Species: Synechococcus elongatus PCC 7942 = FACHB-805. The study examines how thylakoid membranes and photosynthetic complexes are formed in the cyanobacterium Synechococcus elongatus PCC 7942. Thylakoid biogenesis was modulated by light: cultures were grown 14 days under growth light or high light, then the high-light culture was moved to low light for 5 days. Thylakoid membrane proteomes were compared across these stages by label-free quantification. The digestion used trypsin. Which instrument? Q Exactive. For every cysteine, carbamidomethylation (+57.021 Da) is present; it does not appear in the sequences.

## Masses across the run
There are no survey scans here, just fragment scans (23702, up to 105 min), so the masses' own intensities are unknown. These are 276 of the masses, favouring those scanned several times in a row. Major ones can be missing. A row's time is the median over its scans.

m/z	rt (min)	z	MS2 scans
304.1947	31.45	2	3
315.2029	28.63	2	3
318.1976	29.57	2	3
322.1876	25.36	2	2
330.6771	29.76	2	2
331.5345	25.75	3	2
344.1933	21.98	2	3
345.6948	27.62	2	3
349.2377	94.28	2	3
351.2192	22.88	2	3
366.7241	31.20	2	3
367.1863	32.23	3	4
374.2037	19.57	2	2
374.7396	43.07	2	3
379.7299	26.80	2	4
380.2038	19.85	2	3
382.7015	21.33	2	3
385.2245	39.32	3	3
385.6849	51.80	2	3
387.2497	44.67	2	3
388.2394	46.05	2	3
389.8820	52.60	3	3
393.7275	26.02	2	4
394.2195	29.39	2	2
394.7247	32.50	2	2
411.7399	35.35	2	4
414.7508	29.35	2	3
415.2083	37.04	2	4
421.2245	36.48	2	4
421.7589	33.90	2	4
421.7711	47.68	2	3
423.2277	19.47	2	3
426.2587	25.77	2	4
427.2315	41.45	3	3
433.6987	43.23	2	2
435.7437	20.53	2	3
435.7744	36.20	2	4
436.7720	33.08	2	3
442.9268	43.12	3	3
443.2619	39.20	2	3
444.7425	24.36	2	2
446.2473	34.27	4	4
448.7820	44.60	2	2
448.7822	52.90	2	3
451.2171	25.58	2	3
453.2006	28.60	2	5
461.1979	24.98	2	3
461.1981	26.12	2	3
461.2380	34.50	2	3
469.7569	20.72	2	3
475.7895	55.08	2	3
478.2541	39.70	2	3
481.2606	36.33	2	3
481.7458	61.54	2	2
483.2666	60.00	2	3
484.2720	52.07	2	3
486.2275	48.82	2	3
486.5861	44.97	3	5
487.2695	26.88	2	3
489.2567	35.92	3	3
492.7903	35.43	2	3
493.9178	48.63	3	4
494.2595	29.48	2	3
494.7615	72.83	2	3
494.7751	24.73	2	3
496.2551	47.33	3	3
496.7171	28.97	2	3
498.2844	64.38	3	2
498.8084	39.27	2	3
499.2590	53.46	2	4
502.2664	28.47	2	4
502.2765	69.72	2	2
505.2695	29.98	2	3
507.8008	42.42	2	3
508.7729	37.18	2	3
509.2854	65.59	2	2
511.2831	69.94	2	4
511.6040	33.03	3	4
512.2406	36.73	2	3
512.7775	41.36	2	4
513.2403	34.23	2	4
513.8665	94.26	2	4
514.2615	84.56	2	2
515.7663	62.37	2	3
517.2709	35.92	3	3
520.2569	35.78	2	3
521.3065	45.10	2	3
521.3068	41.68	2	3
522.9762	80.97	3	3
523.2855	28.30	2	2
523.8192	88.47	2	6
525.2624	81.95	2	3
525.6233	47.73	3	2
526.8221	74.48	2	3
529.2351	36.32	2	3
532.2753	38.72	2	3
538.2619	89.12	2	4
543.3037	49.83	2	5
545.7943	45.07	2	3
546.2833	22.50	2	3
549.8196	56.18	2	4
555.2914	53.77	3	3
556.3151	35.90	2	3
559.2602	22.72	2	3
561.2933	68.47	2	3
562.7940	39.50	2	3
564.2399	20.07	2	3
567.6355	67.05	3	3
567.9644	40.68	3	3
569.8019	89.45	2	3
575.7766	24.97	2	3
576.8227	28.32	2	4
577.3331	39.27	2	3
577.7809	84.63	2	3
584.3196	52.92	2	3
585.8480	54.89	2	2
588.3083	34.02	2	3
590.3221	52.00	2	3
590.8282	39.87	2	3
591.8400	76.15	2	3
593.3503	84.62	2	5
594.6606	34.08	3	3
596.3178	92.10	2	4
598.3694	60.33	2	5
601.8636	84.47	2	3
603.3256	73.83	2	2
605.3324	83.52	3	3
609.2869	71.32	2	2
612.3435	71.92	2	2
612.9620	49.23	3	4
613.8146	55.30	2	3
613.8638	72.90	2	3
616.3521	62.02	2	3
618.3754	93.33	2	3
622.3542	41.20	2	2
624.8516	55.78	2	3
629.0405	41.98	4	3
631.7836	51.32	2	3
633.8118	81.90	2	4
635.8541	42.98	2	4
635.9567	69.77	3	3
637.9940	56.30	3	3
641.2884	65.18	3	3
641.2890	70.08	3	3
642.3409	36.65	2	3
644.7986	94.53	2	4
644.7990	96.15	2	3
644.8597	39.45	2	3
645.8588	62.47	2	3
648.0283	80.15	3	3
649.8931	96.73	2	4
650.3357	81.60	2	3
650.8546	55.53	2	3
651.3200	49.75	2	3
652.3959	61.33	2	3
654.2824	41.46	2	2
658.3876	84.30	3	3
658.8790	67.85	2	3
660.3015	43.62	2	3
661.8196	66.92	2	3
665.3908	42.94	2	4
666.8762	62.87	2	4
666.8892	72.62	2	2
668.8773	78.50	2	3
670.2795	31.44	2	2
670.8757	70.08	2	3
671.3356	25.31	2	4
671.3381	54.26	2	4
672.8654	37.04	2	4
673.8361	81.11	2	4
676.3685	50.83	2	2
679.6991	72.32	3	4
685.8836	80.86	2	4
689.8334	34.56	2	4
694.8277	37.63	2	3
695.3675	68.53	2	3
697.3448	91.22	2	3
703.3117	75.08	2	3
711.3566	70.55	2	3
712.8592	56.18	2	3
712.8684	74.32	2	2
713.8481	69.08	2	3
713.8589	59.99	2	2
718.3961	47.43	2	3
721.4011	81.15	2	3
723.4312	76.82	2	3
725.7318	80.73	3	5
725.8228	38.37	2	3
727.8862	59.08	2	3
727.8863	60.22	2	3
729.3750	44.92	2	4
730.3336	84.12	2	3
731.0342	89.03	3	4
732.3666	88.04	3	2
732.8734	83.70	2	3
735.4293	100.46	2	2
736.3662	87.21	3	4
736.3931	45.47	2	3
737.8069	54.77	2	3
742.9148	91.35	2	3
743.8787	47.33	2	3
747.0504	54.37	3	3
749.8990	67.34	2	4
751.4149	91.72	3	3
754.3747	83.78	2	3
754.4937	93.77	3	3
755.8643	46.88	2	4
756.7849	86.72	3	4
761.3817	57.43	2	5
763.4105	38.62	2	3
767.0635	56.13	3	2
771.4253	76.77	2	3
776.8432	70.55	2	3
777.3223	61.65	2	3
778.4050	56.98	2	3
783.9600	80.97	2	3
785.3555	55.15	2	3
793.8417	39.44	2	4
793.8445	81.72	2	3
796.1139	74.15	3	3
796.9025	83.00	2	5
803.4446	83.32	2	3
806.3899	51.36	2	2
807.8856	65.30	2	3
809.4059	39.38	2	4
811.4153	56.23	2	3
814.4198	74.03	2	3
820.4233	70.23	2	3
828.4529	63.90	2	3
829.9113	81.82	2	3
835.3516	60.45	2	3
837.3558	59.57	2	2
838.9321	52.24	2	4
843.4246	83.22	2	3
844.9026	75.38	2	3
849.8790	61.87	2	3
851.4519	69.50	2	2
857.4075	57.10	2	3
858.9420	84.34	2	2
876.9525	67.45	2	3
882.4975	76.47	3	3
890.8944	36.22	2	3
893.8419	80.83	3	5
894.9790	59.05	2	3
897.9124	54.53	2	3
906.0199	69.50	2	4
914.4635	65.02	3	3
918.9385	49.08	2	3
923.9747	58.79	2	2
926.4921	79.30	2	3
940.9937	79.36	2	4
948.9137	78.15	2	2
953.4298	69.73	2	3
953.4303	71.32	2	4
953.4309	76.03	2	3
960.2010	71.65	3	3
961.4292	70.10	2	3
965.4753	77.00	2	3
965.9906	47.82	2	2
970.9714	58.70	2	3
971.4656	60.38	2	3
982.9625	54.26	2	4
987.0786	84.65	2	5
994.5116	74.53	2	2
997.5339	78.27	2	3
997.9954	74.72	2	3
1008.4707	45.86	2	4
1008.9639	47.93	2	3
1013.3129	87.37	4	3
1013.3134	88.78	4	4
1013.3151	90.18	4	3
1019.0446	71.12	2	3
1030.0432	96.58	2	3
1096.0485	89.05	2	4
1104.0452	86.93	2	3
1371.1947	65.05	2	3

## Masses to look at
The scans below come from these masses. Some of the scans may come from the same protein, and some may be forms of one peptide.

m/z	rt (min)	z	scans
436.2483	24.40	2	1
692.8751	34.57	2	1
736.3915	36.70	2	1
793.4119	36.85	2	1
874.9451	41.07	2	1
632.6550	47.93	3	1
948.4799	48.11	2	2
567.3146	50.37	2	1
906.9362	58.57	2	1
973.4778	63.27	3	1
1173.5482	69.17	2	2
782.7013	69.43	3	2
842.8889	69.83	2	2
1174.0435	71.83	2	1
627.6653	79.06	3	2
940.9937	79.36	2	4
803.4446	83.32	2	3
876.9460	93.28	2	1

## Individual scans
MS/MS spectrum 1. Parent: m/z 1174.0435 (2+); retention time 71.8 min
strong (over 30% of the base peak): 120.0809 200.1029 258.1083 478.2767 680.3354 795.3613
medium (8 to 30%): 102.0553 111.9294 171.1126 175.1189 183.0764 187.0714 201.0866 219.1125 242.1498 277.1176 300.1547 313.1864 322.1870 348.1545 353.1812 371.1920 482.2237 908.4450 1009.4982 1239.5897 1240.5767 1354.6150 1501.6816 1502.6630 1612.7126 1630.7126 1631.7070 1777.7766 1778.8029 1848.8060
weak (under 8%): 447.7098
Match: AQLGEAFEFDTETLN(deam)SDGVFR (firm)
Interpreted peaks: 175.1189 (y1) | 322.1870 (y2) | 478.2767 (y4) | 680.3354 (y6) | 795.3613 (y7) | 908.4450 (y8) | 1009.4982 (y9) | 1239.5897 (y11) | 1354.6150 (y12) | 1501.6816 (y13) | 1630.7126 (y14) | 1777.7766 (y15) | 200.1029 (b2) | 313.1864 (b3) | 1612.7126 (y14-H2O) | 183.0764 (b2-NH3) | 353.1812 (b4-NH3) | 482.2237 (b5-NH3) | 171.1126 (int(LG)) | 187.0714 (int(GE)) | 201.0866 (int(EA)) | 219.1125 (int(AF)) | 242.1498 (int(QL)) | 258.1083 (int(GEA)) | 277.1176 (int(FE)) | 300.1547 (int(LGE)) | 348.1545 (int(EAF)) | 371.1920 (int(LGEA)) | 102.0553 (imm E) | 120.0809 (imm F) | 1631.7070 (y14 M+1)

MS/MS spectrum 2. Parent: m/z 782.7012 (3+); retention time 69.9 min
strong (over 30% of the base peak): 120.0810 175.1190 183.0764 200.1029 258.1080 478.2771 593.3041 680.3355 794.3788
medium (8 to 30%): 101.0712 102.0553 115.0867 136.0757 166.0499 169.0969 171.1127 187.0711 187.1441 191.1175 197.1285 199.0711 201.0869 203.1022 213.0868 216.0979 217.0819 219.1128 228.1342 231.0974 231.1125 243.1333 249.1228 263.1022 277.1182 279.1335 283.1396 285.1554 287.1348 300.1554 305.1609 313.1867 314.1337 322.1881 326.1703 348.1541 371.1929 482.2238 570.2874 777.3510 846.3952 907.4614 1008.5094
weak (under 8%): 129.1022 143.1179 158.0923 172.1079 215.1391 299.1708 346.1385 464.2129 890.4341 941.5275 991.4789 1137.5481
Compared with scan 1, the neutral mass is about 0.99 Da lighter. Recurring here: that scan's b2, b3, y1, y2, y4 and y6. Shifted by that mass: that scan's y7 to 794.3788, y8 to 907.4614, y9 to 1008.5094.
Match: AQLGEAFEFDTETLNSDGVFR (firm)
Interpreted peaks: 175.1190 (y1) | 322.1881 (y2) | 478.2771 (y4) | 593.3041 (y5) | 680.3355 (y6) | 794.3788 (y7) | 907.4614 (y8) | 1008.5094 (y9) | 1137.5481 (y10) | 200.1029 (b2) | 313.1867 (b3) | 570.2874 (b6) | 846.3952 (b8) | 158.0923 (y1-NH3) | 305.1609 (y2-NH3) | 777.3510 (y7-NH3) | 890.4341 (y8-NH3) | 991.4789 (y9-NH3) | 183.0764 (b2-NH3) | 482.2238 (b5-NH3) | 172.1079 (a2) | 143.1179 (int(LG-CO)) | 171.1127 (int(LG)) | 187.0711 (int(GE)) | 187.1441 (int(TL-CO)) | 191.1175 (int(AF-CO)) | 197.1285 (int(TL-H2O)) | 199.0711 (int(DT-H2O)) | 201.0869 (int(EA)) | 203.1022 (int(TE-CO)) | 213.0868 (int(TE-H2O)) | 215.1391 (int(TL)) | 217.0819 (int(DT)) | 219.1128 (int(AF)) | 228.1342 (int(LN)) | 231.0974 (int(TE)) | 249.1228 (int(FE-CO)) | 258.1080 (int(GEA)) | 263.1022 (int(FD)) | 277.1182 (int(FE)) | 299.1708 (int(QLG)) | 300.1554 (int(LGE)) | 348.1541 (int(EAF)) | 371.1929 (int(LGEA)) | 101.0712 (imm Q) | 102.0553 (imm E) | 120.0810 (imm F)

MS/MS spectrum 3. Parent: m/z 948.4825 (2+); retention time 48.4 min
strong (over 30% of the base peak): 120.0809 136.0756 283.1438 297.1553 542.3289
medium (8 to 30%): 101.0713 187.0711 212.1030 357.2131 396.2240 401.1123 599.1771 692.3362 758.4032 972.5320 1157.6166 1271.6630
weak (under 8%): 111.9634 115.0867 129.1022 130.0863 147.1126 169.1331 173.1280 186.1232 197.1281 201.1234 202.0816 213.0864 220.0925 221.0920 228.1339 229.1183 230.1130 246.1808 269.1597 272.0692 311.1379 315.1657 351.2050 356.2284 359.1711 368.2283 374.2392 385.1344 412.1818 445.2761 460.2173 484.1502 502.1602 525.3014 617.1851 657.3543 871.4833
Match: FYGGSLNGQTITDPAQVK (firm)
Interpreted peaks: 147.1126 (y1) | 246.1808 (y2) | 374.2392 (y3) | 445.2761 (y4) | 542.3289 (y5) | 657.3543 (y6) | 758.4032 (y7) | 871.4833 (y8) | 972.5320 (y9) | 1157.6166 (y11) | 1271.6630 (y12) | 311.1379 (b2) | 129.1022 (y1-H2O) | 130.0863 (y1-NH3) | 356.2284 (y3-H2O) | 357.2131 (y3-NH3) | 525.3014 (y5-NH3) | 283.1438 (a2) | 173.1280 (int(SL-CO)) | 201.1234 (int(SL)) | 202.0816 (int(GGS)) | 212.1030 (int(QT-H2O)) | 213.0864 (int(DP)) | 221.0920 (int(YG)) | 228.1339 (int(LN)) | 230.1130 (int(QT)) | 297.1553 (int(PAQ)) | 315.1657 (int(SLN)) | 396.2240 (int(PAQV)) | 412.1818 (int(DPAQ)) | 101.0713 (imm Q) | 120.0809 (imm F) | 136.0756 (imm Y)

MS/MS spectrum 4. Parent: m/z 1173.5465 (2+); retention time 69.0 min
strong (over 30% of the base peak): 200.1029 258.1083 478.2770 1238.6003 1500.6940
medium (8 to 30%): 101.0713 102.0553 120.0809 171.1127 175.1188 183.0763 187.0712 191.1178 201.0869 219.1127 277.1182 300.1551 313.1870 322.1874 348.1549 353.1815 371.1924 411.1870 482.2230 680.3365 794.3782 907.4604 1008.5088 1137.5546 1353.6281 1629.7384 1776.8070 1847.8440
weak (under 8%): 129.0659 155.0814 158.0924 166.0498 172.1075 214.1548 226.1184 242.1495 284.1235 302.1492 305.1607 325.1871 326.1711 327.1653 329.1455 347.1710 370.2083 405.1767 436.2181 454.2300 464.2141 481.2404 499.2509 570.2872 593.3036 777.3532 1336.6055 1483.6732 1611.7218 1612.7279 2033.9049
Same neutral mass as scan 2, in a different charge state. The peaks in common include scan 2's y2, y4, y5, y6, y7, y8, y9 and y10.
Match: AQLGEAFEFDTETLNSDGVFR (firm)
Interpreted peaks: 175.1188 (y1) | 322.1874 (y2) | 478.2770 (y4) | 593.3036 (y5) | 680.3365 (y6) | 794.3782 (y7) | 907.4604 (y8) | 1008.5088 (y9) | 1137.5546 (y10) | 1238.6003 (y11) | 1353.6281 (y12) | 1500.6940 (y13) | 1629.7384 (y14) | 1776.8070 (y15) | 1847.8440 (y16) | 2033.9049 (y18) | 200.1029 (b2) | 313.1870 (b3) | 370.2083 (b4) | 499.2509 (b5) | 570.2872 (b6) | 158.0924 (y1-NH3) | 305.1607 (y2-NH3) | 777.3532 (y7-NH3) | 1336.6055 (y12-NH3) | 1483.6732 (y13-NH3) | 1611.7218 (y14-H2O) | 183.0763 (b2-NH3) | 353.1815 (b4-NH3) | 481.2404 (b5-H2O) | 482.2230 (b5-NH3) | 172.1075 (a2) | 171.1127 (int(LG)) | 187.0712 (int(GE)) | 191.1178 (int(AF-CO)) | 201.0869 (int(EA)) | 214.1548 (int(QL-CO)) | 219.1127 (int(AF)) | 242.1495 (int(QL)) | 258.1083 (int(GEA)) | 277.1182 (int(FE)) | 300.1551 (int(LGE)) | 348.1549 (int(EAF)) | 371.1924 (int(LGEA)) | 405.1767 (int(GEAF)) | 101.0713 (imm Q) | 102.0553 (imm E) | 120.0809 (imm F) | 1612.7279 (y14-H2O M+1)

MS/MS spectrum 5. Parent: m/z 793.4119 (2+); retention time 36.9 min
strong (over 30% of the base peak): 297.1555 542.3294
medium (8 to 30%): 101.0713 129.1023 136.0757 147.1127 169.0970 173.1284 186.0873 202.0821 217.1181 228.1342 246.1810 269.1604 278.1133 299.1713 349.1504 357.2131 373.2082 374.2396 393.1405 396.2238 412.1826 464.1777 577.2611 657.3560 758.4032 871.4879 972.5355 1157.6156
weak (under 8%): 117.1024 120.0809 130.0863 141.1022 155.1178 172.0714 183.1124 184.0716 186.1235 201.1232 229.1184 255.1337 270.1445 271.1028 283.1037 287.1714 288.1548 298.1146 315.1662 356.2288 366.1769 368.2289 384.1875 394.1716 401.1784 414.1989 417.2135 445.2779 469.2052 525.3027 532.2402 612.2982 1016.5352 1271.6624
Against scan 3, the neutral mass is about 310.14 Da lighter. Shared peaks include that scan's y4, y5, y6, y7, y8, y9, y11 and y12.
Match: GGSLNGQTITDPAQVK (firm)
Interpreted peaks: 147.1127 (y1) | 246.1810 (y2) | 374.2396 (y3) | 445.2779 (y4) | 542.3294 (y5) | 657.3560 (y6) | 758.4032 (y7) | 871.4879 (y8) | 972.5355 (y9) | 1157.6156 (y11) | 1271.6624 (y12) | 202.0821 (b3) | 315.1662 (b4) | 129.1023 (y1-H2O) | 130.0863 (y1-NH3) | 356.2288 (y3-H2O) | 357.2131 (y3-NH3) | 525.3027 (y5-NH3) | 184.0716 (b3-H2O) | 297.1555 (b4-H2O) | 412.1826 (b5-NH3) | 469.2052 (b6-NH3) | 287.1714 (a4) | 141.1022 (int(PA-CO)) | 169.0970 (int(PA)) | 172.0714 (int(NG)) | 173.1284 (int(SL-CO)) | 183.1124 (int(SL-H2O)) | 186.0873 (int(GQ)) | 201.1232 (int(SL)) | 228.1342 (int(LN)) | 299.1713 (int(AQV)) | 396.2238 (int(PAQV)) | 401.1784 (int(NGQT)) | 101.0713 (imm Q)

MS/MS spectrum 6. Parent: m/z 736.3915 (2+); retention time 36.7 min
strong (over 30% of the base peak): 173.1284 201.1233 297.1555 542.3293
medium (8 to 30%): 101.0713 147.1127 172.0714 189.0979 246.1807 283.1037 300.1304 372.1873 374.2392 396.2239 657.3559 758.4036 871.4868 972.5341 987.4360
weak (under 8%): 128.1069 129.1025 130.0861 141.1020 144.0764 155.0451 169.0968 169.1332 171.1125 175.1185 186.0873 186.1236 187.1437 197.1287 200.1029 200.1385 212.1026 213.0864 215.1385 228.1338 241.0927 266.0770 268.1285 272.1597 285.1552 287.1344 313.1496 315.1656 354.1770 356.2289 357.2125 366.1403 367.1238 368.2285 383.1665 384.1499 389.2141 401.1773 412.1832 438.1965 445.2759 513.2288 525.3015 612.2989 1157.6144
Compared with scan 5, this peptide measures about 114.04 Da lighter. Recurring here: that scan's y3, y4, y5, y6, y7, y8, y9 and y11. Moved by the same mass: scan 5's b4 to 201.1233 (b2 here).
Match: SLNGQTITDPAQVK (firm)
Interpreted peaks: 147.1127 (y1) | 246.1807 (y2) | 374.2392 (y3) | 445.2759 (y4) | 542.3293 (y5) | 657.3559 (y6) | 758.4036 (y7) | 871.4868 (y8) | 972.5341 (y9) | 1157.6144 (y11) | 201.1233 (b2) | 315.1656 (b3) | 372.1873 (b4) | 129.1025 (y1-H2O) | 130.0861 (y1-NH3) | 356.2289 (y3-H2O) | 357.2125 (y3-NH3) | 525.3015 (y5-NH3) | 297.1555 (b3-H2O) | 354.1770 (b4-H2O) | 173.1284 (a2) | 141.1020 (int(PA-CO)) | 144.0764 (int(NG-CO)) | 169.0968 (int(PA)) | 172.0714 (int(NG)) | 186.0873 (int(GQ)) | 187.1437 (int(TI-CO)) | 197.1287 (int(TI-H2O)) | 200.1029 (int(AQ)) | 200.1385 (int(LN-CO)) | 213.0864 (int(DP)) | 215.1385 (int(TI)) | 228.1338 (int(LN)) | 285.1552 (int(LNG)) | 287.1344 (int(GQT)) | 300.1304 (int(NGQ)) | 396.2239 (int(PAQV)) | 401.1773 (int(NGQT)) | 412.1832 (int(DPAQ)) | 101.0713 (imm Q)

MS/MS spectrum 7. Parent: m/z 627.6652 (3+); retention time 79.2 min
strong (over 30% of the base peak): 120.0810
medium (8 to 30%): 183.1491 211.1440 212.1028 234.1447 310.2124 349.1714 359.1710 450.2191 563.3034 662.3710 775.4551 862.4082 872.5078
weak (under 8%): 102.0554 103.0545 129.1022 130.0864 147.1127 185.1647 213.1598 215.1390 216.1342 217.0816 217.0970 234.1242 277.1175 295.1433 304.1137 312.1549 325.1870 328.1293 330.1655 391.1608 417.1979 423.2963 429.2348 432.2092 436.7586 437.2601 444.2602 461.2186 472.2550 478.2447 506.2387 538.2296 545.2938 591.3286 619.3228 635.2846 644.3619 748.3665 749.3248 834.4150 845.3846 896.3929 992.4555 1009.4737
Match: LPNFFENFPIVLTDSK (firm)
Interpreted peaks: 147.1127 (y1) | 234.1447 (y2) | 349.1714 (y3) | 450.2191 (y4) | 563.3034 (y5) | 662.3710 (y6) | 775.4551 (y7) | 872.5078 (y8) | 436.7586 (y8^2+) | 211.1440 (b2) | 325.1870 (b3) | 472.2550 (b4) | 619.3228 (b5) | 748.3665 (b6) | 862.4082 (b7) | 1009.4737 (b8) | 129.1022 (y1-H2O) | 130.0864 (y1-NH3) | 216.1342 (y2-H2O) | 432.2092 (y4-H2O) | 217.0970 (y4-NH3^2+) | 545.2938 (y5-H2O) | 644.3619 (y6-H2O) | 845.3846 (b7-NH3) | 992.4555 (b8-NH3) | 183.1491 (a2) | 444.2602 (a4) | 591.3286 (a5) | 834.4150 (a7) | 185.1647 (int(IV-CO)) | 212.1028 (int(PN)) | 213.1598 (int(IV)) | 215.1390 (int(LT)) | 217.0816 (int(TD)) | 277.1175 (int(FE)) | 295.1433 (int(FF)) | 304.1137 (int(TDS)) | 310.2124 (int(PIV)) | 312.1549 (int(LTD-H2O)) | 330.1655 (int(LTD)) | 359.1710 (int(PNF)) | 391.1608 (int(FEN)) | 417.1979 (int(LTDS)) | 423.2963 (int(PIVL)) | 429.2348 (int(VLTD)) | 506.2387 (int(PNFF)) | 538.2296 (int(NFFE)) | 635.2846 (int(PNFFE)) | 749.3248 (int(PNFFEN)) | 102.0554 (imm E) | 120.0810 (imm F)

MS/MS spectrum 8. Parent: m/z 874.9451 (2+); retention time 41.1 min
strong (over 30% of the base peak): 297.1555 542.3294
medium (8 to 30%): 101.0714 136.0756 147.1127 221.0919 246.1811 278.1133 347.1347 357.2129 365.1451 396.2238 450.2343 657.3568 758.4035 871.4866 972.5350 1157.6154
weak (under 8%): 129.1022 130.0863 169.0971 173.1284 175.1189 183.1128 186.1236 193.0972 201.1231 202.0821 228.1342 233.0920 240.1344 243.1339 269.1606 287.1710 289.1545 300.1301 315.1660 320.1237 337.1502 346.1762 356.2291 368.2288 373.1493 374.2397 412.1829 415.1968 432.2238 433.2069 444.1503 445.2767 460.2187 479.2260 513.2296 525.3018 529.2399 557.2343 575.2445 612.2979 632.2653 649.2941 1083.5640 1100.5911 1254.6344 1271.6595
Against scan 3, the neutral mass is about 147.07 Da lighter. Recurring here: that scan's y4, y5, y6, y7, y8, y9, y11 and y12.
Match: YGGSLNGQTITDPAQVK (firm)
Interpreted peaks: 147.1127 (y1) | 246.1811 (y2) | 374.2397 (y3) | 445.2767 (y4) | 542.3294 (y5) | 657.3568 (y6) | 758.4035 (y7) | 871.4866 (y8) | 972.5350 (y9) | 1100.5911 (y10) | 1157.6154 (y11) | 1271.6595 (y12) | 221.0919 (b2) | 278.1133 (b3) | 365.1451 (b4) | 649.2941 (b7) | 129.1022 (y1-H2O) | 130.0863 (y1-NH3) | 356.2291 (y3-H2O) | 357.2129 (y3-NH3) | 525.3018 (y5-NH3) | 1083.5640 (y10-NH3) | 1254.6344 (y12-NH3) | 347.1347 (b4-H2O) | 460.2187 (b5-H2O) | 575.2445 (b6-NH3) | 632.2653 (b7-NH3) | 193.0972 (a2) | 337.1502 (a4) | 169.0971 (int(PA)) | 173.1284 (int(SL-CO)) | 183.1128 (int(SL-H2O)) | 201.1231 (int(SL)) | 202.0821 (int(GGS)) | 228.1342 (int(LN)) | 297.1555 (int(PAQ)) | 300.1301 (int(NGQ)) | 315.1660 (int(SLN)) | 396.2238 (int(PAQV)) | 412.1829 (int(DPAQ)) | 101.0714 (imm Q) | 136.0756 (imm Y)

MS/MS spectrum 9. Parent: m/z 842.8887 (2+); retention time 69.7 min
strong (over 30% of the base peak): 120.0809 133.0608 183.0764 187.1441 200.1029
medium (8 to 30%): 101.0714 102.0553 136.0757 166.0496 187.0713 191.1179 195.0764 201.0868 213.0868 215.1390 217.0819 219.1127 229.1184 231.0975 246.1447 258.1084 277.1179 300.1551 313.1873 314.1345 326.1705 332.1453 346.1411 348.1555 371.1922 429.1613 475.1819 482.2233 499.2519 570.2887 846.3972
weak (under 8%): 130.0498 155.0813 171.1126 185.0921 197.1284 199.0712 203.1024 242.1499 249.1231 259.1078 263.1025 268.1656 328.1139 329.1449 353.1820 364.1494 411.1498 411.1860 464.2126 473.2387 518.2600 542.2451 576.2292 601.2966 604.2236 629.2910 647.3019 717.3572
Against scan 4, the neutral mass is about 661.32 Da lighter. Shared peaks include scan 4's b2, b3, b5 and b6. Moved by the same mass: scan 4's y7 to 133.0608 (y1 here), y8 to 246.1447 (y2 here).
Match: AQLGEAFEFDTETLN (firm)
Interpreted peaks: 133.0608 (y1) | 246.1447 (y2) | 200.1029 (b2) | 313.1873 (b3) | 499.2519 (b5) | 570.2887 (b6) | 717.3572 (b7) | 846.3972 (b8) | 229.1184 (y2-NH3) | 183.0764 (b2-NH3) | 353.1820 (b4-NH3) | 482.2233 (b5-NH3) | 171.1126 (int(LG)) | 187.0713 (int(GE)) | 187.1441 (int(TL-CO)) | 191.1179 (int(AF-CO)) | 197.1284 (int(TL-H2O)) | 199.0712 (int(DT-H2O)) | 201.0868 (int(EA)) | 203.1024 (int(TE-CO)) | 213.0868 (int(TE-H2O)) | 215.1390 (int(TL)) | 217.0819 (int(DT)) | 219.1127 (int(AF)) | 231.0975 (int(TE)) | 242.1499 (int(QL)) | 249.1231 (int(FE-CO)) | 258.1084 (int(GEA)) | 259.1078 (int(FE-H2O)) | 263.1025 (int(FD)) | 277.1179 (int(FE)) | 300.1551 (int(LGE)) | 314.1345 (int(TET-H2O)) | 332.1453 (int(TET)) | 346.1411 (int(FDT-H2O)) | 348.1555 (int(EAF)) | 364.1494 (int(FDT)) | 371.1922 (int(LGEA)) | 101.0714 (imm Q) | 102.0553 (imm E) | 120.0809 (imm F)

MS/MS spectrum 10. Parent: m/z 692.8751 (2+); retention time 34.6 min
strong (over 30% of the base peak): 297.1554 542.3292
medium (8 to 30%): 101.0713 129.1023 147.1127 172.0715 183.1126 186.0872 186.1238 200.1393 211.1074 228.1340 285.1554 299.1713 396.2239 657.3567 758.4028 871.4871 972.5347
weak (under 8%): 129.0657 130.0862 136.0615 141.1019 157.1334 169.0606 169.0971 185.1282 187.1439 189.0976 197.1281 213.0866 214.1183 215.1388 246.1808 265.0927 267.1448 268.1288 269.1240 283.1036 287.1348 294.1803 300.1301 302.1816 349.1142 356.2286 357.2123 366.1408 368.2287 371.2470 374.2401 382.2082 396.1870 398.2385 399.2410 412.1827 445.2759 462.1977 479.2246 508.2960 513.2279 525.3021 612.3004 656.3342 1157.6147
Relative to scan 6, this peptide measures about 87.03 Da lighter. Shared peaks include scan 6's y3, y4, y5, y6, y7, y8, y9 and y11. Shifted by that mass: that scan's b3 to 228.1340 (b2 here), b4 to 285.1554 (b3 here).
Match: LNGQTITDPAQVK (firm)
Interpreted peaks: 147.1127 (y1) | 246.1808 (y2) | 374.2401 (y3) | 445.2759 (y4) | 542.3292 (y5) | 657.3567 (y6) | 758.4028 (y7) | 871.4871 (y8) | 972.5347 (y9) | 1157.6147 (y11) | 228.1340 (b2) | 285.1554 (b3) | 129.1023 (y1-H2O) | 130.0862 (y1-NH3) | 356.2286 (y3-H2O) | 357.2123 (y3-NH3) | 525.3021 (y5-NH3) | 211.1074 (b2-NH3) | 267.1448 (b3-H2O) | 268.1288 (b3-NH3) | 396.1870 (b4-NH3) | 200.1393 (a2) | 141.1019 (int(PA-CO)) | 169.0971 (int(PA)) | 172.0715 (int(NG)) | 186.0872 (int(GQ)) | 187.1439 (int(TI-CO)) | 197.1281 (int(TI-H2O)) | 213.0866 (int(DP)) | 215.1388 (int(TI)) | 269.1240 (int(GQT-H2O)) | 287.1348 (int(GQT)) | 297.1554 (int(PAQ)) | 299.1713 (int(AQV)) | 300.1301 (int(NGQ)) | 396.2239 (int(PAQV)) | 412.1827 (int(DPAQ)) | 101.0713 (imm Q)

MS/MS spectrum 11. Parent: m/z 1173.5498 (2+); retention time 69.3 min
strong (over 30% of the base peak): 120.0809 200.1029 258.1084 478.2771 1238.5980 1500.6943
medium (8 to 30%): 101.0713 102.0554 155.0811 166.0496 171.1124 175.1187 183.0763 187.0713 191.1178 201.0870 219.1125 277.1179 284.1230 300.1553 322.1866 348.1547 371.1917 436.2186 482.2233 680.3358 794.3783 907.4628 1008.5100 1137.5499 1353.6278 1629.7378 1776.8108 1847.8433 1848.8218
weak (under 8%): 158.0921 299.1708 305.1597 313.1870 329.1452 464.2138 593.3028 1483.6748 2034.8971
The same neutral mass as scan 2, at another charge. Recurring here: that scan's y2, y4, y5, y6, y7, y8, y9 and y10.
Match: AQLGEAFEFDTETLNSDGVFR (firm)
Interpreted peaks: 175.1187 (y1) | 322.1866 (y2) | 478.2771 (y4) | 593.3028 (y5) | 680.3358 (y6) | 794.3783 (y7) | 907.4628 (y8) | 1008.5100 (y9) | 1137.5499 (y10) | 1238.5980 (y11) | 1353.6278 (y12) | 1500.6943 (y13) | 1629.7378 (y14) | 1776.8108 (y15) | 1847.8433 (y16) | 200.1029 (b2) | 313.1870 (b3) | 158.0921 (y1-NH3) | 305.1597 (y2-NH3) | 1483.6748 (y13-NH3) | 183.0763 (b2-NH3) | 482.2233 (b5-NH3) | 171.1124 (int(LG)) | 187.0713 (int(GE)) | 191.1178 (int(AF-CO)) | 201.0870 (int(EA)) | 219.1125 (int(AF)) | 258.1084 (int(GEA)) | 277.1179 (int(FE)) | 299.1708 (int(QLG)) | 300.1553 (int(LGE)) | 348.1547 (int(EAF)) | 371.1917 (int(LGEA)) | 101.0713 (imm Q) | 102.0554 (imm E) | 120.0809 (imm F)

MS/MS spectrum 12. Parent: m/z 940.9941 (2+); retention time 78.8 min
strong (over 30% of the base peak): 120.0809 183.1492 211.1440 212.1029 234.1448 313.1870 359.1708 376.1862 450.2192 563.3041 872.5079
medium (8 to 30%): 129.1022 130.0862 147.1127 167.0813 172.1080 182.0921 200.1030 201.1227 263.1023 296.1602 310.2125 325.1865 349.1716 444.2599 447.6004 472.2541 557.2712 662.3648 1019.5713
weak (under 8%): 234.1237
The same neutral mass as scan 7, at another charge and at about the same time. The peaks in common include that scan's b4, y1, y2, y3, y4, y5, y6 and y8.
Match: LPNFFENFPIVLTDSK (firm)
Interpreted peaks: 147.1127 (y1) | 234.1448 (y2) | 349.1716 (y3) | 450.2192 (y4) | 563.3041 (y5) | 662.3648 (y6) | 872.5079 (y8) | 1019.5713 (y9) | 211.1440 (b2) | 325.1865 (b3) | 472.2541 (b4) | 129.1022 (y1-H2O) | 130.0862 (y1-NH3) | 183.1492 (a2) | 444.2599 (a4) | 212.1029 (int(PN)) | 310.2125 (int(PIV)) | 359.1708 (int(PNF)) | 120.0809 (imm F)

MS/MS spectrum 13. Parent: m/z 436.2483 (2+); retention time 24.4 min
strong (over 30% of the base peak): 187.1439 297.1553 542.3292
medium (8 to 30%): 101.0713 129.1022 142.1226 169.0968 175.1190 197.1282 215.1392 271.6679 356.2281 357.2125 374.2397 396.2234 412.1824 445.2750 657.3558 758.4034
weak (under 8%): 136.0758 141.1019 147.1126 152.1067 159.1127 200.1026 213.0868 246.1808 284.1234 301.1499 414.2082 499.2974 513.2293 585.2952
Compared with scan 10, this peptide measures about 513.25 Da lighter. The peaks in common include that scan's y1, y2, y3, y4, y5, y6 and y7.
Match: ITDPAQVK (firm)
Interpreted peaks: 147.1126 (y1) | 246.1808 (y2) | 374.2397 (y3) | 445.2750 (y4) | 542.3292 (y5) | 271.6679 (y5^2+) | 657.3558 (y6) | 758.4034 (y7) | 215.1392 (b2) | 129.1022 (y1-H2O) | 356.2281 (y3-H2O) | 357.2125 (y3-NH3) | 197.1282 (b2-H2O) | 187.1439 (a2) | 141.1019 (int(PA-CO)) | 169.0968 (int(PA)) | 200.1026 (int(AQ)) | 213.0868 (int(DP)) | 284.1234 (int(DPA)) | 297.1553 (int(PAQ)) | 396.2234 (int(PAQV)) | 412.1824 (int(DPAQ)) | 101.0713 (imm Q)

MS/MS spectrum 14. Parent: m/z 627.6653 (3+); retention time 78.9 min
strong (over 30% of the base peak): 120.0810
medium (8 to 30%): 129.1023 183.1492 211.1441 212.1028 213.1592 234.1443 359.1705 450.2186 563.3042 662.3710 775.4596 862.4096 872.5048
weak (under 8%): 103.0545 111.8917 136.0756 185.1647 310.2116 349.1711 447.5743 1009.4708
The same precursor as scan 7 and at about the same time. Recurring here: that scan's b8, y2, y3, y4, y5, y6, y7 and y8.
Match: LPNFFENFPIVLTDSK (firm)
Interpreted peaks: 234.1443 (y2) | 349.1711 (y3) | 450.2186 (y4) | 563.3042 (y5) | 662.3710 (y6) | 775.4596 (y7) | 872.5048 (y8) | 211.1441 (b2) | 862.4096 (b7) | 1009.4708 (b8) | 129.1023 (y1-H2O) | 183.1492 (a2) | 185.1647 (int(IV-CO)) | 212.1028 (int(PN)) | 213.1592 (int(IV)) | 310.2116 (int(PIV)) | 359.1705 (int(PNF)) | 120.0810 (imm F)

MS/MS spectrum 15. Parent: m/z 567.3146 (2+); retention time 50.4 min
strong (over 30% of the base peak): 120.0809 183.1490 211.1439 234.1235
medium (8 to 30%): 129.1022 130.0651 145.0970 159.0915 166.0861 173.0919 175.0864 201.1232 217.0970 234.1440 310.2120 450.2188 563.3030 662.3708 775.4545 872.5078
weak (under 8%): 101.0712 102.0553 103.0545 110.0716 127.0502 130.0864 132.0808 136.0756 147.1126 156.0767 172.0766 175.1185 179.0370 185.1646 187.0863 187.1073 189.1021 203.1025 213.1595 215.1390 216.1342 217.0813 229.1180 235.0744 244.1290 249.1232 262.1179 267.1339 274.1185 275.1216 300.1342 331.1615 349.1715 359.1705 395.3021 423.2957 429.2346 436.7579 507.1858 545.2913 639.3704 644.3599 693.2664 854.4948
Relative to scan 12, this peptide measures about 747.36 Da lighter. Recurring here: scan 12's y1, y2, y3, y4, y5, y6 and y8.
Match: NFPIVLTDSK (firm)
Interpreted peaks: 147.1126 (y1) | 234.1440 (y2) | 349.1715 (y3) | 450.2188 (y4) | 563.3030 (y5) | 662.3708 (y6) | 775.4545 (y7) | 872.5078 (y8) | 436.7579 (y8^2+) | 262.1179 (b2) | 359.1705 (b3) | 129.1022 (y1-H2O) | 130.0864 (y1-NH3) | 216.1342 (y2-H2O) | 331.1615 (y3-H2O) | 545.2913 (y5-H2O) | 644.3599 (y6-H2O) | 854.4948 (y8-H2O) | 234.1235 (a2) | 183.1490 (int(PI-CO)) | 185.1646 (int(IV-CO)) | 211.1439 (int(PI)) | 213.1595 (int(IV)) | 215.1390 (int(LT)) | 217.0813 (int(TD)) | 310.2120 (int(PIV)) | 423.2957 (int(PIVL)) | 429.2346 (int(VLTD)) | 639.3704 (int(PIVLTD)) | 120.0809 (imm F)

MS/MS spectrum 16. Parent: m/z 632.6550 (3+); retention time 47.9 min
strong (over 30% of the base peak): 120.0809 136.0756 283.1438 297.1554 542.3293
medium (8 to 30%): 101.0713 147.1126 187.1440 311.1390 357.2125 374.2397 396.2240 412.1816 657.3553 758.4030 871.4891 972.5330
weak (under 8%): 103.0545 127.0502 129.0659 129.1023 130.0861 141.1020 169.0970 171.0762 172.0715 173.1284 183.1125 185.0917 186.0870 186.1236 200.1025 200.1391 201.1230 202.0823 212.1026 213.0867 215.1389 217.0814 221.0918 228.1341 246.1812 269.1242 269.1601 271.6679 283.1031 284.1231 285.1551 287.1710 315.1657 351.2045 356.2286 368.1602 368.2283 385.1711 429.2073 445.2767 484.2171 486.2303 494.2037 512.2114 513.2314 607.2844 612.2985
The same neutral mass as scan 3, in a different charge state and at about the same time. Recurring here: scan 3's y2, y3, y4, y5, y6, y7, y8 and y9.
Match: FYGGSLNGQTITDPAQVK (firm)
Interpreted peaks: 147.1126 (y1) | 246.1812 (y2) | 374.2397 (y3) | 445.2767 (y4) | 542.3293 (y5) | 271.6679 (y5^2+) | 657.3553 (y6) | 758.4030 (y7) | 871.4891 (y8) | 972.5330 (y9) | 311.1390 (b2) | 368.1602 (b3) | 512.2114 (b5) | 129.1023 (y1-H2O) | 130.0861 (y1-NH3) | 356.2286 (y3-H2O) | 357.2125 (y3-NH3) | 494.2037 (b5-H2O) | 607.2844 (b6-H2O) | 283.1438 (a2) | 484.2171 (a5) | 141.1020 (int(PA-CO)) | 169.0970 (int(PA)) | 172.0715 (int(NG)) | 173.1284 (int(SL-CO)) | 183.1125 (int(SL-H2O)) | 185.0917 (int(DP-CO)) | 186.0870 (int(GQ)) | 187.1440 (int(TI-CO)) | 200.1025 (int(AQ)) | 200.1391 (int(LN-CO)) | 201.1230 (int(SL)) | 202.0823 (int(GGS)) | 213.0867 (int(DP)) | 215.1389 (int(TI)) | 217.0814 (int(TD)) | 221.0918 (int(YG)) | 228.1341 (int(LN)) | 284.1231 (int(DPA)) | 285.1551 (int(LNG)) | 297.1554 (int(PAQ)) | 315.1657 (int(SLN)) | 385.1711 (int(TDPA)) | 396.2240 (int(PAQV)) | 412.1816 (int(DPAQ)) | 101.0713 (imm Q) | 120.0809 (imm F) | 136.0756 (imm Y)

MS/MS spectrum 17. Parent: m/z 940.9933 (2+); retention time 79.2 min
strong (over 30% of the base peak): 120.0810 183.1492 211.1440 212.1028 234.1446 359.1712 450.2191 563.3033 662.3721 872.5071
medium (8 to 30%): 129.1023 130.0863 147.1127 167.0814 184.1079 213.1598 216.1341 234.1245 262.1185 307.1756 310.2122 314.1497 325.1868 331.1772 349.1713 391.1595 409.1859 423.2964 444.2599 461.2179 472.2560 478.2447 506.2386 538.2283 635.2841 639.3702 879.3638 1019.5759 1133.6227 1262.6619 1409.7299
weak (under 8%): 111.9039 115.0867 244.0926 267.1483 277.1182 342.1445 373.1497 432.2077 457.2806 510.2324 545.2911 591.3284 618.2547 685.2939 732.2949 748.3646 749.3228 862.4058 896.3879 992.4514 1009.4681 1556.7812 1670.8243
The same precursor as scan 12 and at about the same time. Shared peaks include scan 12's y1, y2, y3, y4, y5, y6, y8 and y9.
Match: LPNFFENFPIVLTDSK (firm)
Interpreted peaks: 147.1127 (y1) | 234.1446 (y2) | 349.1713 (y3) | 450.2191 (y4) | 563.3033 (y5) | 662.3721 (y6) | 872.5071 (y8) | 1019.5759 (y9) | 1133.6227 (y10) | 1262.6619 (y11) | 1409.7299 (y12) | 211.1440 (b2) | 325.1868 (b3) | 472.2560 (b4) | 748.3646 (b6) | 862.4058 (b7) | 1009.4681 (b8) | 129.1023 (y1-H2O) | 130.0863 (y1-NH3) | 216.1341 (y2-H2O) | 432.2077 (y4-H2O) | 545.2911 (y5-H2O) | 307.1756 (b3-H2O) | 992.4514 (b8-NH3) | 183.1492 (a2) | 444.2599 (a4) | 184.1079 (int(PN-CO)) | 212.1028 (int(PN)) | 213.1598 (int(IV)) | 234.1245 (int(NF-CO)) | 244.0926 (int(EN)) | 262.1185 (int(NF)) | 277.1182 (int(FE)) | 310.2122 (int(PIV)) | 359.1712 (int(PNF)) | 373.1497 (int(FEN-H2O)) | 391.1595 (int(FEN)) | 409.1859 (int(NFF)) | 423.2964 (int(PIVL)) | 457.2806 (int(FPIV)) | 506.2386 (int(PNFF)) | 538.2283 (int(NFFE)) | 635.2841 (int(PNFFE)) | 639.3702 (int(PIVLTD)) | 749.3228 (int(PNFFEN)) | 120.0810 (imm F)

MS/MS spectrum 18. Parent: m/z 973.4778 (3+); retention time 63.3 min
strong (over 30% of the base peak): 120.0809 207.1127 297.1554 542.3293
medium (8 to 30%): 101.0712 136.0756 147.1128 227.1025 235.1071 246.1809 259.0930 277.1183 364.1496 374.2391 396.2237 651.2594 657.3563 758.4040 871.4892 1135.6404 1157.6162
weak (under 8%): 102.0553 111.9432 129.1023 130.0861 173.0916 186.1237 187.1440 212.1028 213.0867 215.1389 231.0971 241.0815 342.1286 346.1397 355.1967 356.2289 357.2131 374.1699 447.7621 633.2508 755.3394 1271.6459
Compared with scan 3, the neutral mass is about 1022.46 Da heavier. The peaks in common include that scan's y1, y2, y3, y5, y6, y7, y8 and y11.
Match: SFEETGITASFYGGSLNGQTITDPAQVK (good)
Interpreted peaks: 147.1128 (y1) | 246.1809 (y2) | 374.2391 (y3) | 542.3293 (y5) | 657.3563 (y6) | 758.4040 (y7) | 871.4892 (y8) | 1157.6162 (y11) | 235.1071 (b2) | 364.1496 (b3) | 651.2594 (b6) | 129.1023 (y1-H2O) | 130.0861 (y1-NH3) | 356.2289 (y3-H2O) | 357.2131 (y3-NH3) | 346.1397 (b3-H2O) | 633.2508 (b6-H2O) | 207.1127 (a2) | 173.0916 (int(TA)) | 187.1440 (int(IT-CO)) | 213.0867 (int(DP)) | 215.1389 (int(IT)) | 231.0971 (int(ET)) | 241.0815 (int(EE-H2O)) | 259.0930 (int(EE)) | 277.1183 (int(FE)) | 297.1554 (int(PAQ)) | 396.2237 (int(PAQV)) | 101.0712 (imm Q) | 102.0553 (imm E) | 120.0809 (imm F) | 136.0756 (imm Y)

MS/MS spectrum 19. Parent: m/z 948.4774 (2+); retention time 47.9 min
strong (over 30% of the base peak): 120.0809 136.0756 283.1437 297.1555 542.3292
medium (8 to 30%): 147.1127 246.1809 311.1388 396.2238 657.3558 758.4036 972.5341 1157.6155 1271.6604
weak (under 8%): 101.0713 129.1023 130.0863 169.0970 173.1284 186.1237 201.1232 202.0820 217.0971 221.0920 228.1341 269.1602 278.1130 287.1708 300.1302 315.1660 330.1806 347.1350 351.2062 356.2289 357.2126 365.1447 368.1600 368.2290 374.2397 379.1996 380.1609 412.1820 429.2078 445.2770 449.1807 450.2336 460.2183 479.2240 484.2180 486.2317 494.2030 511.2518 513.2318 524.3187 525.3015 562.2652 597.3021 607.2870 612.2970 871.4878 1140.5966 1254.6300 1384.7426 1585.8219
Same neutral mass as scan 16, in a different charge state and at about the same time. The peaks in common include that scan's y2, y3, y4, y5, y6, y7, y8 and y9.
Match: FYGGSLNGQTITDPAQVK (firm)
Interpreted peaks: 147.1127 (y1) | 246.1809 (y2) | 374.2397 (y3) | 445.2770 (y4) | 542.3292 (y5) | 657.3558 (y6) | 758.4036 (y7) | 871.4878 (y8) | 972.5341 (y9) | 1157.6155 (y11) | 1271.6604 (y12) | 1384.7426 (y13) | 1585.8219 (y16) | 311.1388 (b2) | 368.1600 (b3) | 129.1023 (y1-H2O) | 130.0863 (y1-NH3) | 356.2289 (y3-H2O) | 357.2126 (y3-NH3) | 525.3015 (y5-NH3) | 1140.5966 (y11-NH3) | 1254.6300 (y12-NH3) | 494.2030 (b5-H2O) | 607.2870 (b6-H2O) | 283.1437 (a2) | 169.0970 (int(PA)) | 173.1284 (int(SL-CO)) | 201.1232 (int(SL)) | 202.0820 (int(GGS)) | 221.0920 (int(YG)) | 228.1341 (int(LN)) | 278.1130 (int(YGG)) | 297.1555 (int(PAQ)) | 300.1302 (int(NGQ)) | 315.1660 (int(SLN)) | 365.1447 (int(YGGS)) | 396.2238 (int(PAQV)) | 412.1820 (int(DPAQ)) | 101.0713 (imm Q) | 120.0809 (imm F) | 136.0756 (imm Y)

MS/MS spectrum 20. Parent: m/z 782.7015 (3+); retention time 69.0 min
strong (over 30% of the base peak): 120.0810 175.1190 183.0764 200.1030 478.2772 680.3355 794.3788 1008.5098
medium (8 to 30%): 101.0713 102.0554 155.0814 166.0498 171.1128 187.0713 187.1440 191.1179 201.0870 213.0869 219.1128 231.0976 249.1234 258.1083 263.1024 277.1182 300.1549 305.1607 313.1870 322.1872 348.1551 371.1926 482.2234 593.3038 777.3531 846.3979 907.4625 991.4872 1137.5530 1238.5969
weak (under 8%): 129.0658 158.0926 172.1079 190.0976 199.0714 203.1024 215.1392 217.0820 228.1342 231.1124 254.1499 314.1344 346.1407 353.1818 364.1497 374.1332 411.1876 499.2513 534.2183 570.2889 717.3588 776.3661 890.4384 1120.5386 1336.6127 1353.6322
Same precursor as scan 2. Shared peaks include scan 2's y2, y4, y5, y6, y7, y8, y9 and y10.
Match: AQLGEAFEFDTETLNSDGVFR (firm)
Interpreted peaks: 175.1190 (y1) | 322.1872 (y2) | 478.2772 (y4) | 593.3038 (y5) | 680.3355 (y6) | 794.3788 (y7) | 907.4625 (y8) | 1008.5098 (y9) | 1137.5530 (y10) | 1238.5969 (y11) | 1353.6322 (y12) | 200.1030 (b2) | 313.1870 (b3) | 499.2513 (b5) | 570.2889 (b6) | 717.3588 (b7) | 846.3979 (b8) | 158.0926 (y1-NH3) | 305.1607 (y2-NH3) | 776.3661 (y7-H2O) | 777.3531 (y7-NH3) | 890.4384 (y8-NH3) | 991.4872 (y9-NH3) | 1336.6127 (y12-NH3) | 183.0764 (b2-NH3) | 353.1818 (b4-NH3) | 482.2234 (b5-NH3) | 172.1079 (a2) | 171.1128 (int(LG)) | 187.0713 (int(GE)) | 187.1440 (int(TL-CO)) | 191.1179 (int(AF-CO)) | 199.0714 (int(DT-H2O)) | 201.0870 (int(EA)) | 203.1024 (int(TE-CO)) | 213.0869 (int(TE-H2O)) | 215.1392 (int(TL)) | 217.0820 (int(DT)) | 219.1128 (int(AF)) | 228.1342 (int(LN)) | 231.0976 (int(TE)) | 249.1234 (int(FE-CO)) | 258.1083 (int(GEA)) | 263.1024 (int(FD)) | 277.1182 (int(FE)) | 300.1549 (int(LGE)) | 346.1407 (int(FDT-H2O)) | 348.1551 (int(EAF)) | 364.1497 (int(FDT)) | 371.1926 (int(LGEA)) | 374.1332 (int(NSDG)) | 101.0713 (imm Q) | 102.0554 (imm E) | 120.0810 (imm F)

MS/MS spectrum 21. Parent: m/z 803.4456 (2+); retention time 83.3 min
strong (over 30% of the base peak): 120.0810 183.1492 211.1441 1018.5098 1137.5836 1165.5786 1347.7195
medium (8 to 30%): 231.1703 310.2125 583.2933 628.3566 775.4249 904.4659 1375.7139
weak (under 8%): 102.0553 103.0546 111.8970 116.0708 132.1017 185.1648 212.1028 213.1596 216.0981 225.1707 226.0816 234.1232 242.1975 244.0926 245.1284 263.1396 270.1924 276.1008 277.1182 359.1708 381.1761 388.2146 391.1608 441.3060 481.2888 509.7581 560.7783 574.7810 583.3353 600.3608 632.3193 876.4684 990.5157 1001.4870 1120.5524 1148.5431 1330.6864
Match: RLPNFFENFPIVL (firm)
Interpreted peaks: 132.1017 (y1) | 231.1703 (y2) | 441.3060 (y4) | 270.1924 (b2) | 481.2888 (b4) | 628.3566 (b5) | 775.4249 (b6) | 388.2146 (b6^2+) | 904.4659 (b7) | 1018.5098 (b8) | 509.7581 (b8^2+) | 1165.5786 (b9) | 583.2933 (b9^2+) | 1375.7139 (b11) | 213.1596 (y2-H2O) | 1001.4870 (b8-NH3) | 1148.5431 (b9-NH3) | 574.7810 (b9-NH3^2+) | 242.1975 (a2) | 600.3608 (a5) | 876.4684 (a7) | 990.5157 (a8) | 1137.5836 (a9) | 1347.7195 (a11) | 183.1492 (int(LP-CO)) | 211.1441 (int(LP)) | 212.1028 (int(PN)) | 216.0981 (int(EN-CO)) | 226.0816 (int(EN-H2O)) | 244.0926 (int(EN)) | 245.1284 (int(FP)) | 277.1182 (int(FE)) | 310.2125 (int(PIV)) | 359.1708 (int(PNF)) | 391.1608 (int(FEN)) | 102.0553 (imm E) | 120.0810 (imm F)

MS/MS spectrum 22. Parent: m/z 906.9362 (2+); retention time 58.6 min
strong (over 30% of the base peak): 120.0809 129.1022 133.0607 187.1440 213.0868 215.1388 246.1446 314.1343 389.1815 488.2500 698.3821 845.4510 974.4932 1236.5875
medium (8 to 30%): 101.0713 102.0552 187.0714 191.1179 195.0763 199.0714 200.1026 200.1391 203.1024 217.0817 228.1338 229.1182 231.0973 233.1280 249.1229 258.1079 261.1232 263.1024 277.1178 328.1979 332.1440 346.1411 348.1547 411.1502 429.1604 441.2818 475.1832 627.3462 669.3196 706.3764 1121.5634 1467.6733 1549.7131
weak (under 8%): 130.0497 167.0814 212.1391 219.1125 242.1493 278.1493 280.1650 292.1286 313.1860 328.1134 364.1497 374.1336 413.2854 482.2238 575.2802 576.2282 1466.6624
Compared with scan 9, this peptide measures about 128.10 Da heavier. The peaks in common include that scan's y1 and y2. Shifted by that mass: scan 9's b2 to 328.1979 (b3 here), b3 to 441.2818 (b4 here), b5 to 627.3462 (b6 here), b6 to 698.3821 (b7 here), b7 to 845.4510 (b8 here).
Match: KAQLGEAFEFDTETLN (firm)
Interpreted peaks: 133.0607 (y1) | 246.1446 (y2) | 200.1391 (b2) | 328.1979 (b3) | 441.2818 (b4) | 627.3462 (b6) | 698.3821 (b7) | 845.4510 (b8) | 974.4932 (b9) | 1121.5634 (b10) | 1236.5875 (b11) | 669.3196 (b12^2+) | 228.1338 (y2-H2O) | 229.1182 (y2-NH3) | 1467.6733 (y13-H2O) | 1549.7131 (b14-H2O) | 413.2854 (a4) | 258.1079 (int(GEA)) | 313.1860 (int(AQL)) | 314.1343 (int(TET-H2O)) | 332.1440 (int(TET)) | 346.1411 (int(FDT-H2O)) | 348.1547 (int(EAF)) | 364.1497 (int(FDT)) | 101.0713 (imm Q) | 102.0552 (imm E) | 120.0809 (imm F)

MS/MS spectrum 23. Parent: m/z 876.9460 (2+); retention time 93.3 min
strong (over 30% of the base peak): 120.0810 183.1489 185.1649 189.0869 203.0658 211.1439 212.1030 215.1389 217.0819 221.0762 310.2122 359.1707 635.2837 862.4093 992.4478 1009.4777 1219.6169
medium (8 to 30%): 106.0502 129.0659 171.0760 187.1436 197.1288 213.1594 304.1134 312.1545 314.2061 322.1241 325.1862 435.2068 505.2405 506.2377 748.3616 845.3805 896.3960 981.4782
Against scan 17, this peptide measures about 128.09 Da lighter. Shared peaks include that scan's b2, b3, b6, b7 and b8. Shifted by that mass: that scan's y2 to 106.0502 (y1 here), y3 to 221.0762 (y2 here), y4 to 322.1241 (y3 here), y5 to 435.2068 (y4 here).
Match: LPNFFENFPIVLTDS (firm)
Interpreted peaks: 106.0502 (y1) | 221.0762 (y2) | 322.1241 (y3) | 435.2068 (y4) | 211.1439 (b2) | 325.1862 (b3) | 748.3616 (b6) | 862.4093 (b7) | 1009.4777 (b8) | 1219.6169 (b10) | 203.0658 (y2-H2O) | 304.1134 (y3-H2O) | 845.3805 (b7-NH3) | 992.4478 (b8-NH3) | 183.1489 (a2) | 981.4782 (a8) | 185.1649 (int(IV-CO)) | 187.1436 (int(LT-CO)) | 189.0869 (int(TD-CO)) | 197.1288 (int(LT-H2O)) | 212.1030 (int(PN)) | 213.1594 (int(IV)) | 215.1389 (int(LT)) | 217.0819 (int(TD)) | 310.2122 (int(PIV)) | 314.2061 (int(VLT)) | 359.1707 (int(PNF)) | 506.2377 (int(PNFF)) | 635.2837 (int(PNFFE)) | 120.0810 (imm F)

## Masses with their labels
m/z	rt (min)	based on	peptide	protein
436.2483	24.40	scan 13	ITDPAQVK	psbB
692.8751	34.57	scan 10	LNGQTITDPAQVK	psbB
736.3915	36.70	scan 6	SLNGQTITDPAQVK	psbB
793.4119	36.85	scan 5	GGSLNGQTITDPAQVK	psbB
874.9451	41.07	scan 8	YGGSLNGQTITDPAQVK	psbB
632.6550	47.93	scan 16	FYGGSLNGQTITDPAQVK	psbB
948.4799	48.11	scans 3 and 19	FYGGSLNGQTITDPAQVK	psbB
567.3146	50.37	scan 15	NFPIVLTDSK	psbB
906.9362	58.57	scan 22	KAQLGEAFEFDTETLN	psbB
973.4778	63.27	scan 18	SFEETGITASFYGGSLNGQTITDPAQVK	psbB
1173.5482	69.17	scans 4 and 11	AQLGEAFEFDTETLNSDGVFR	psbB
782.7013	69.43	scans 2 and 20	AQLGEAFEFDTETLNSDGVFR	psbB
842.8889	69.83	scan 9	AQLGEAFEFDTETLN	psbB
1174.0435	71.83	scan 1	AQLGEAFEFDTETLN(deam)SDGVFR	psbB
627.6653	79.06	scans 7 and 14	LPNFFENFPIVLTDSK	psbB
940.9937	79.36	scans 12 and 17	LPNFFENFPIVLTDSK	psbB
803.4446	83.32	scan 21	RLPNFFENFPIVL	psbB
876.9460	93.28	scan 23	LPNFFENFPIVLTDS	psbB

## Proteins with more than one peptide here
- Scans 1, 2, 3, 4, 5, 6, 7, 8, 9, 10, 11, 12, 13, 14, 15, 16, 17, 18, 19, 20, 21, 22 and 23: 14 peptides of Photosystem II CP47 reaction center protein (psbB, P31094). These scans cover residues 358-374, 391-418 and 423-444 of its 508 residues.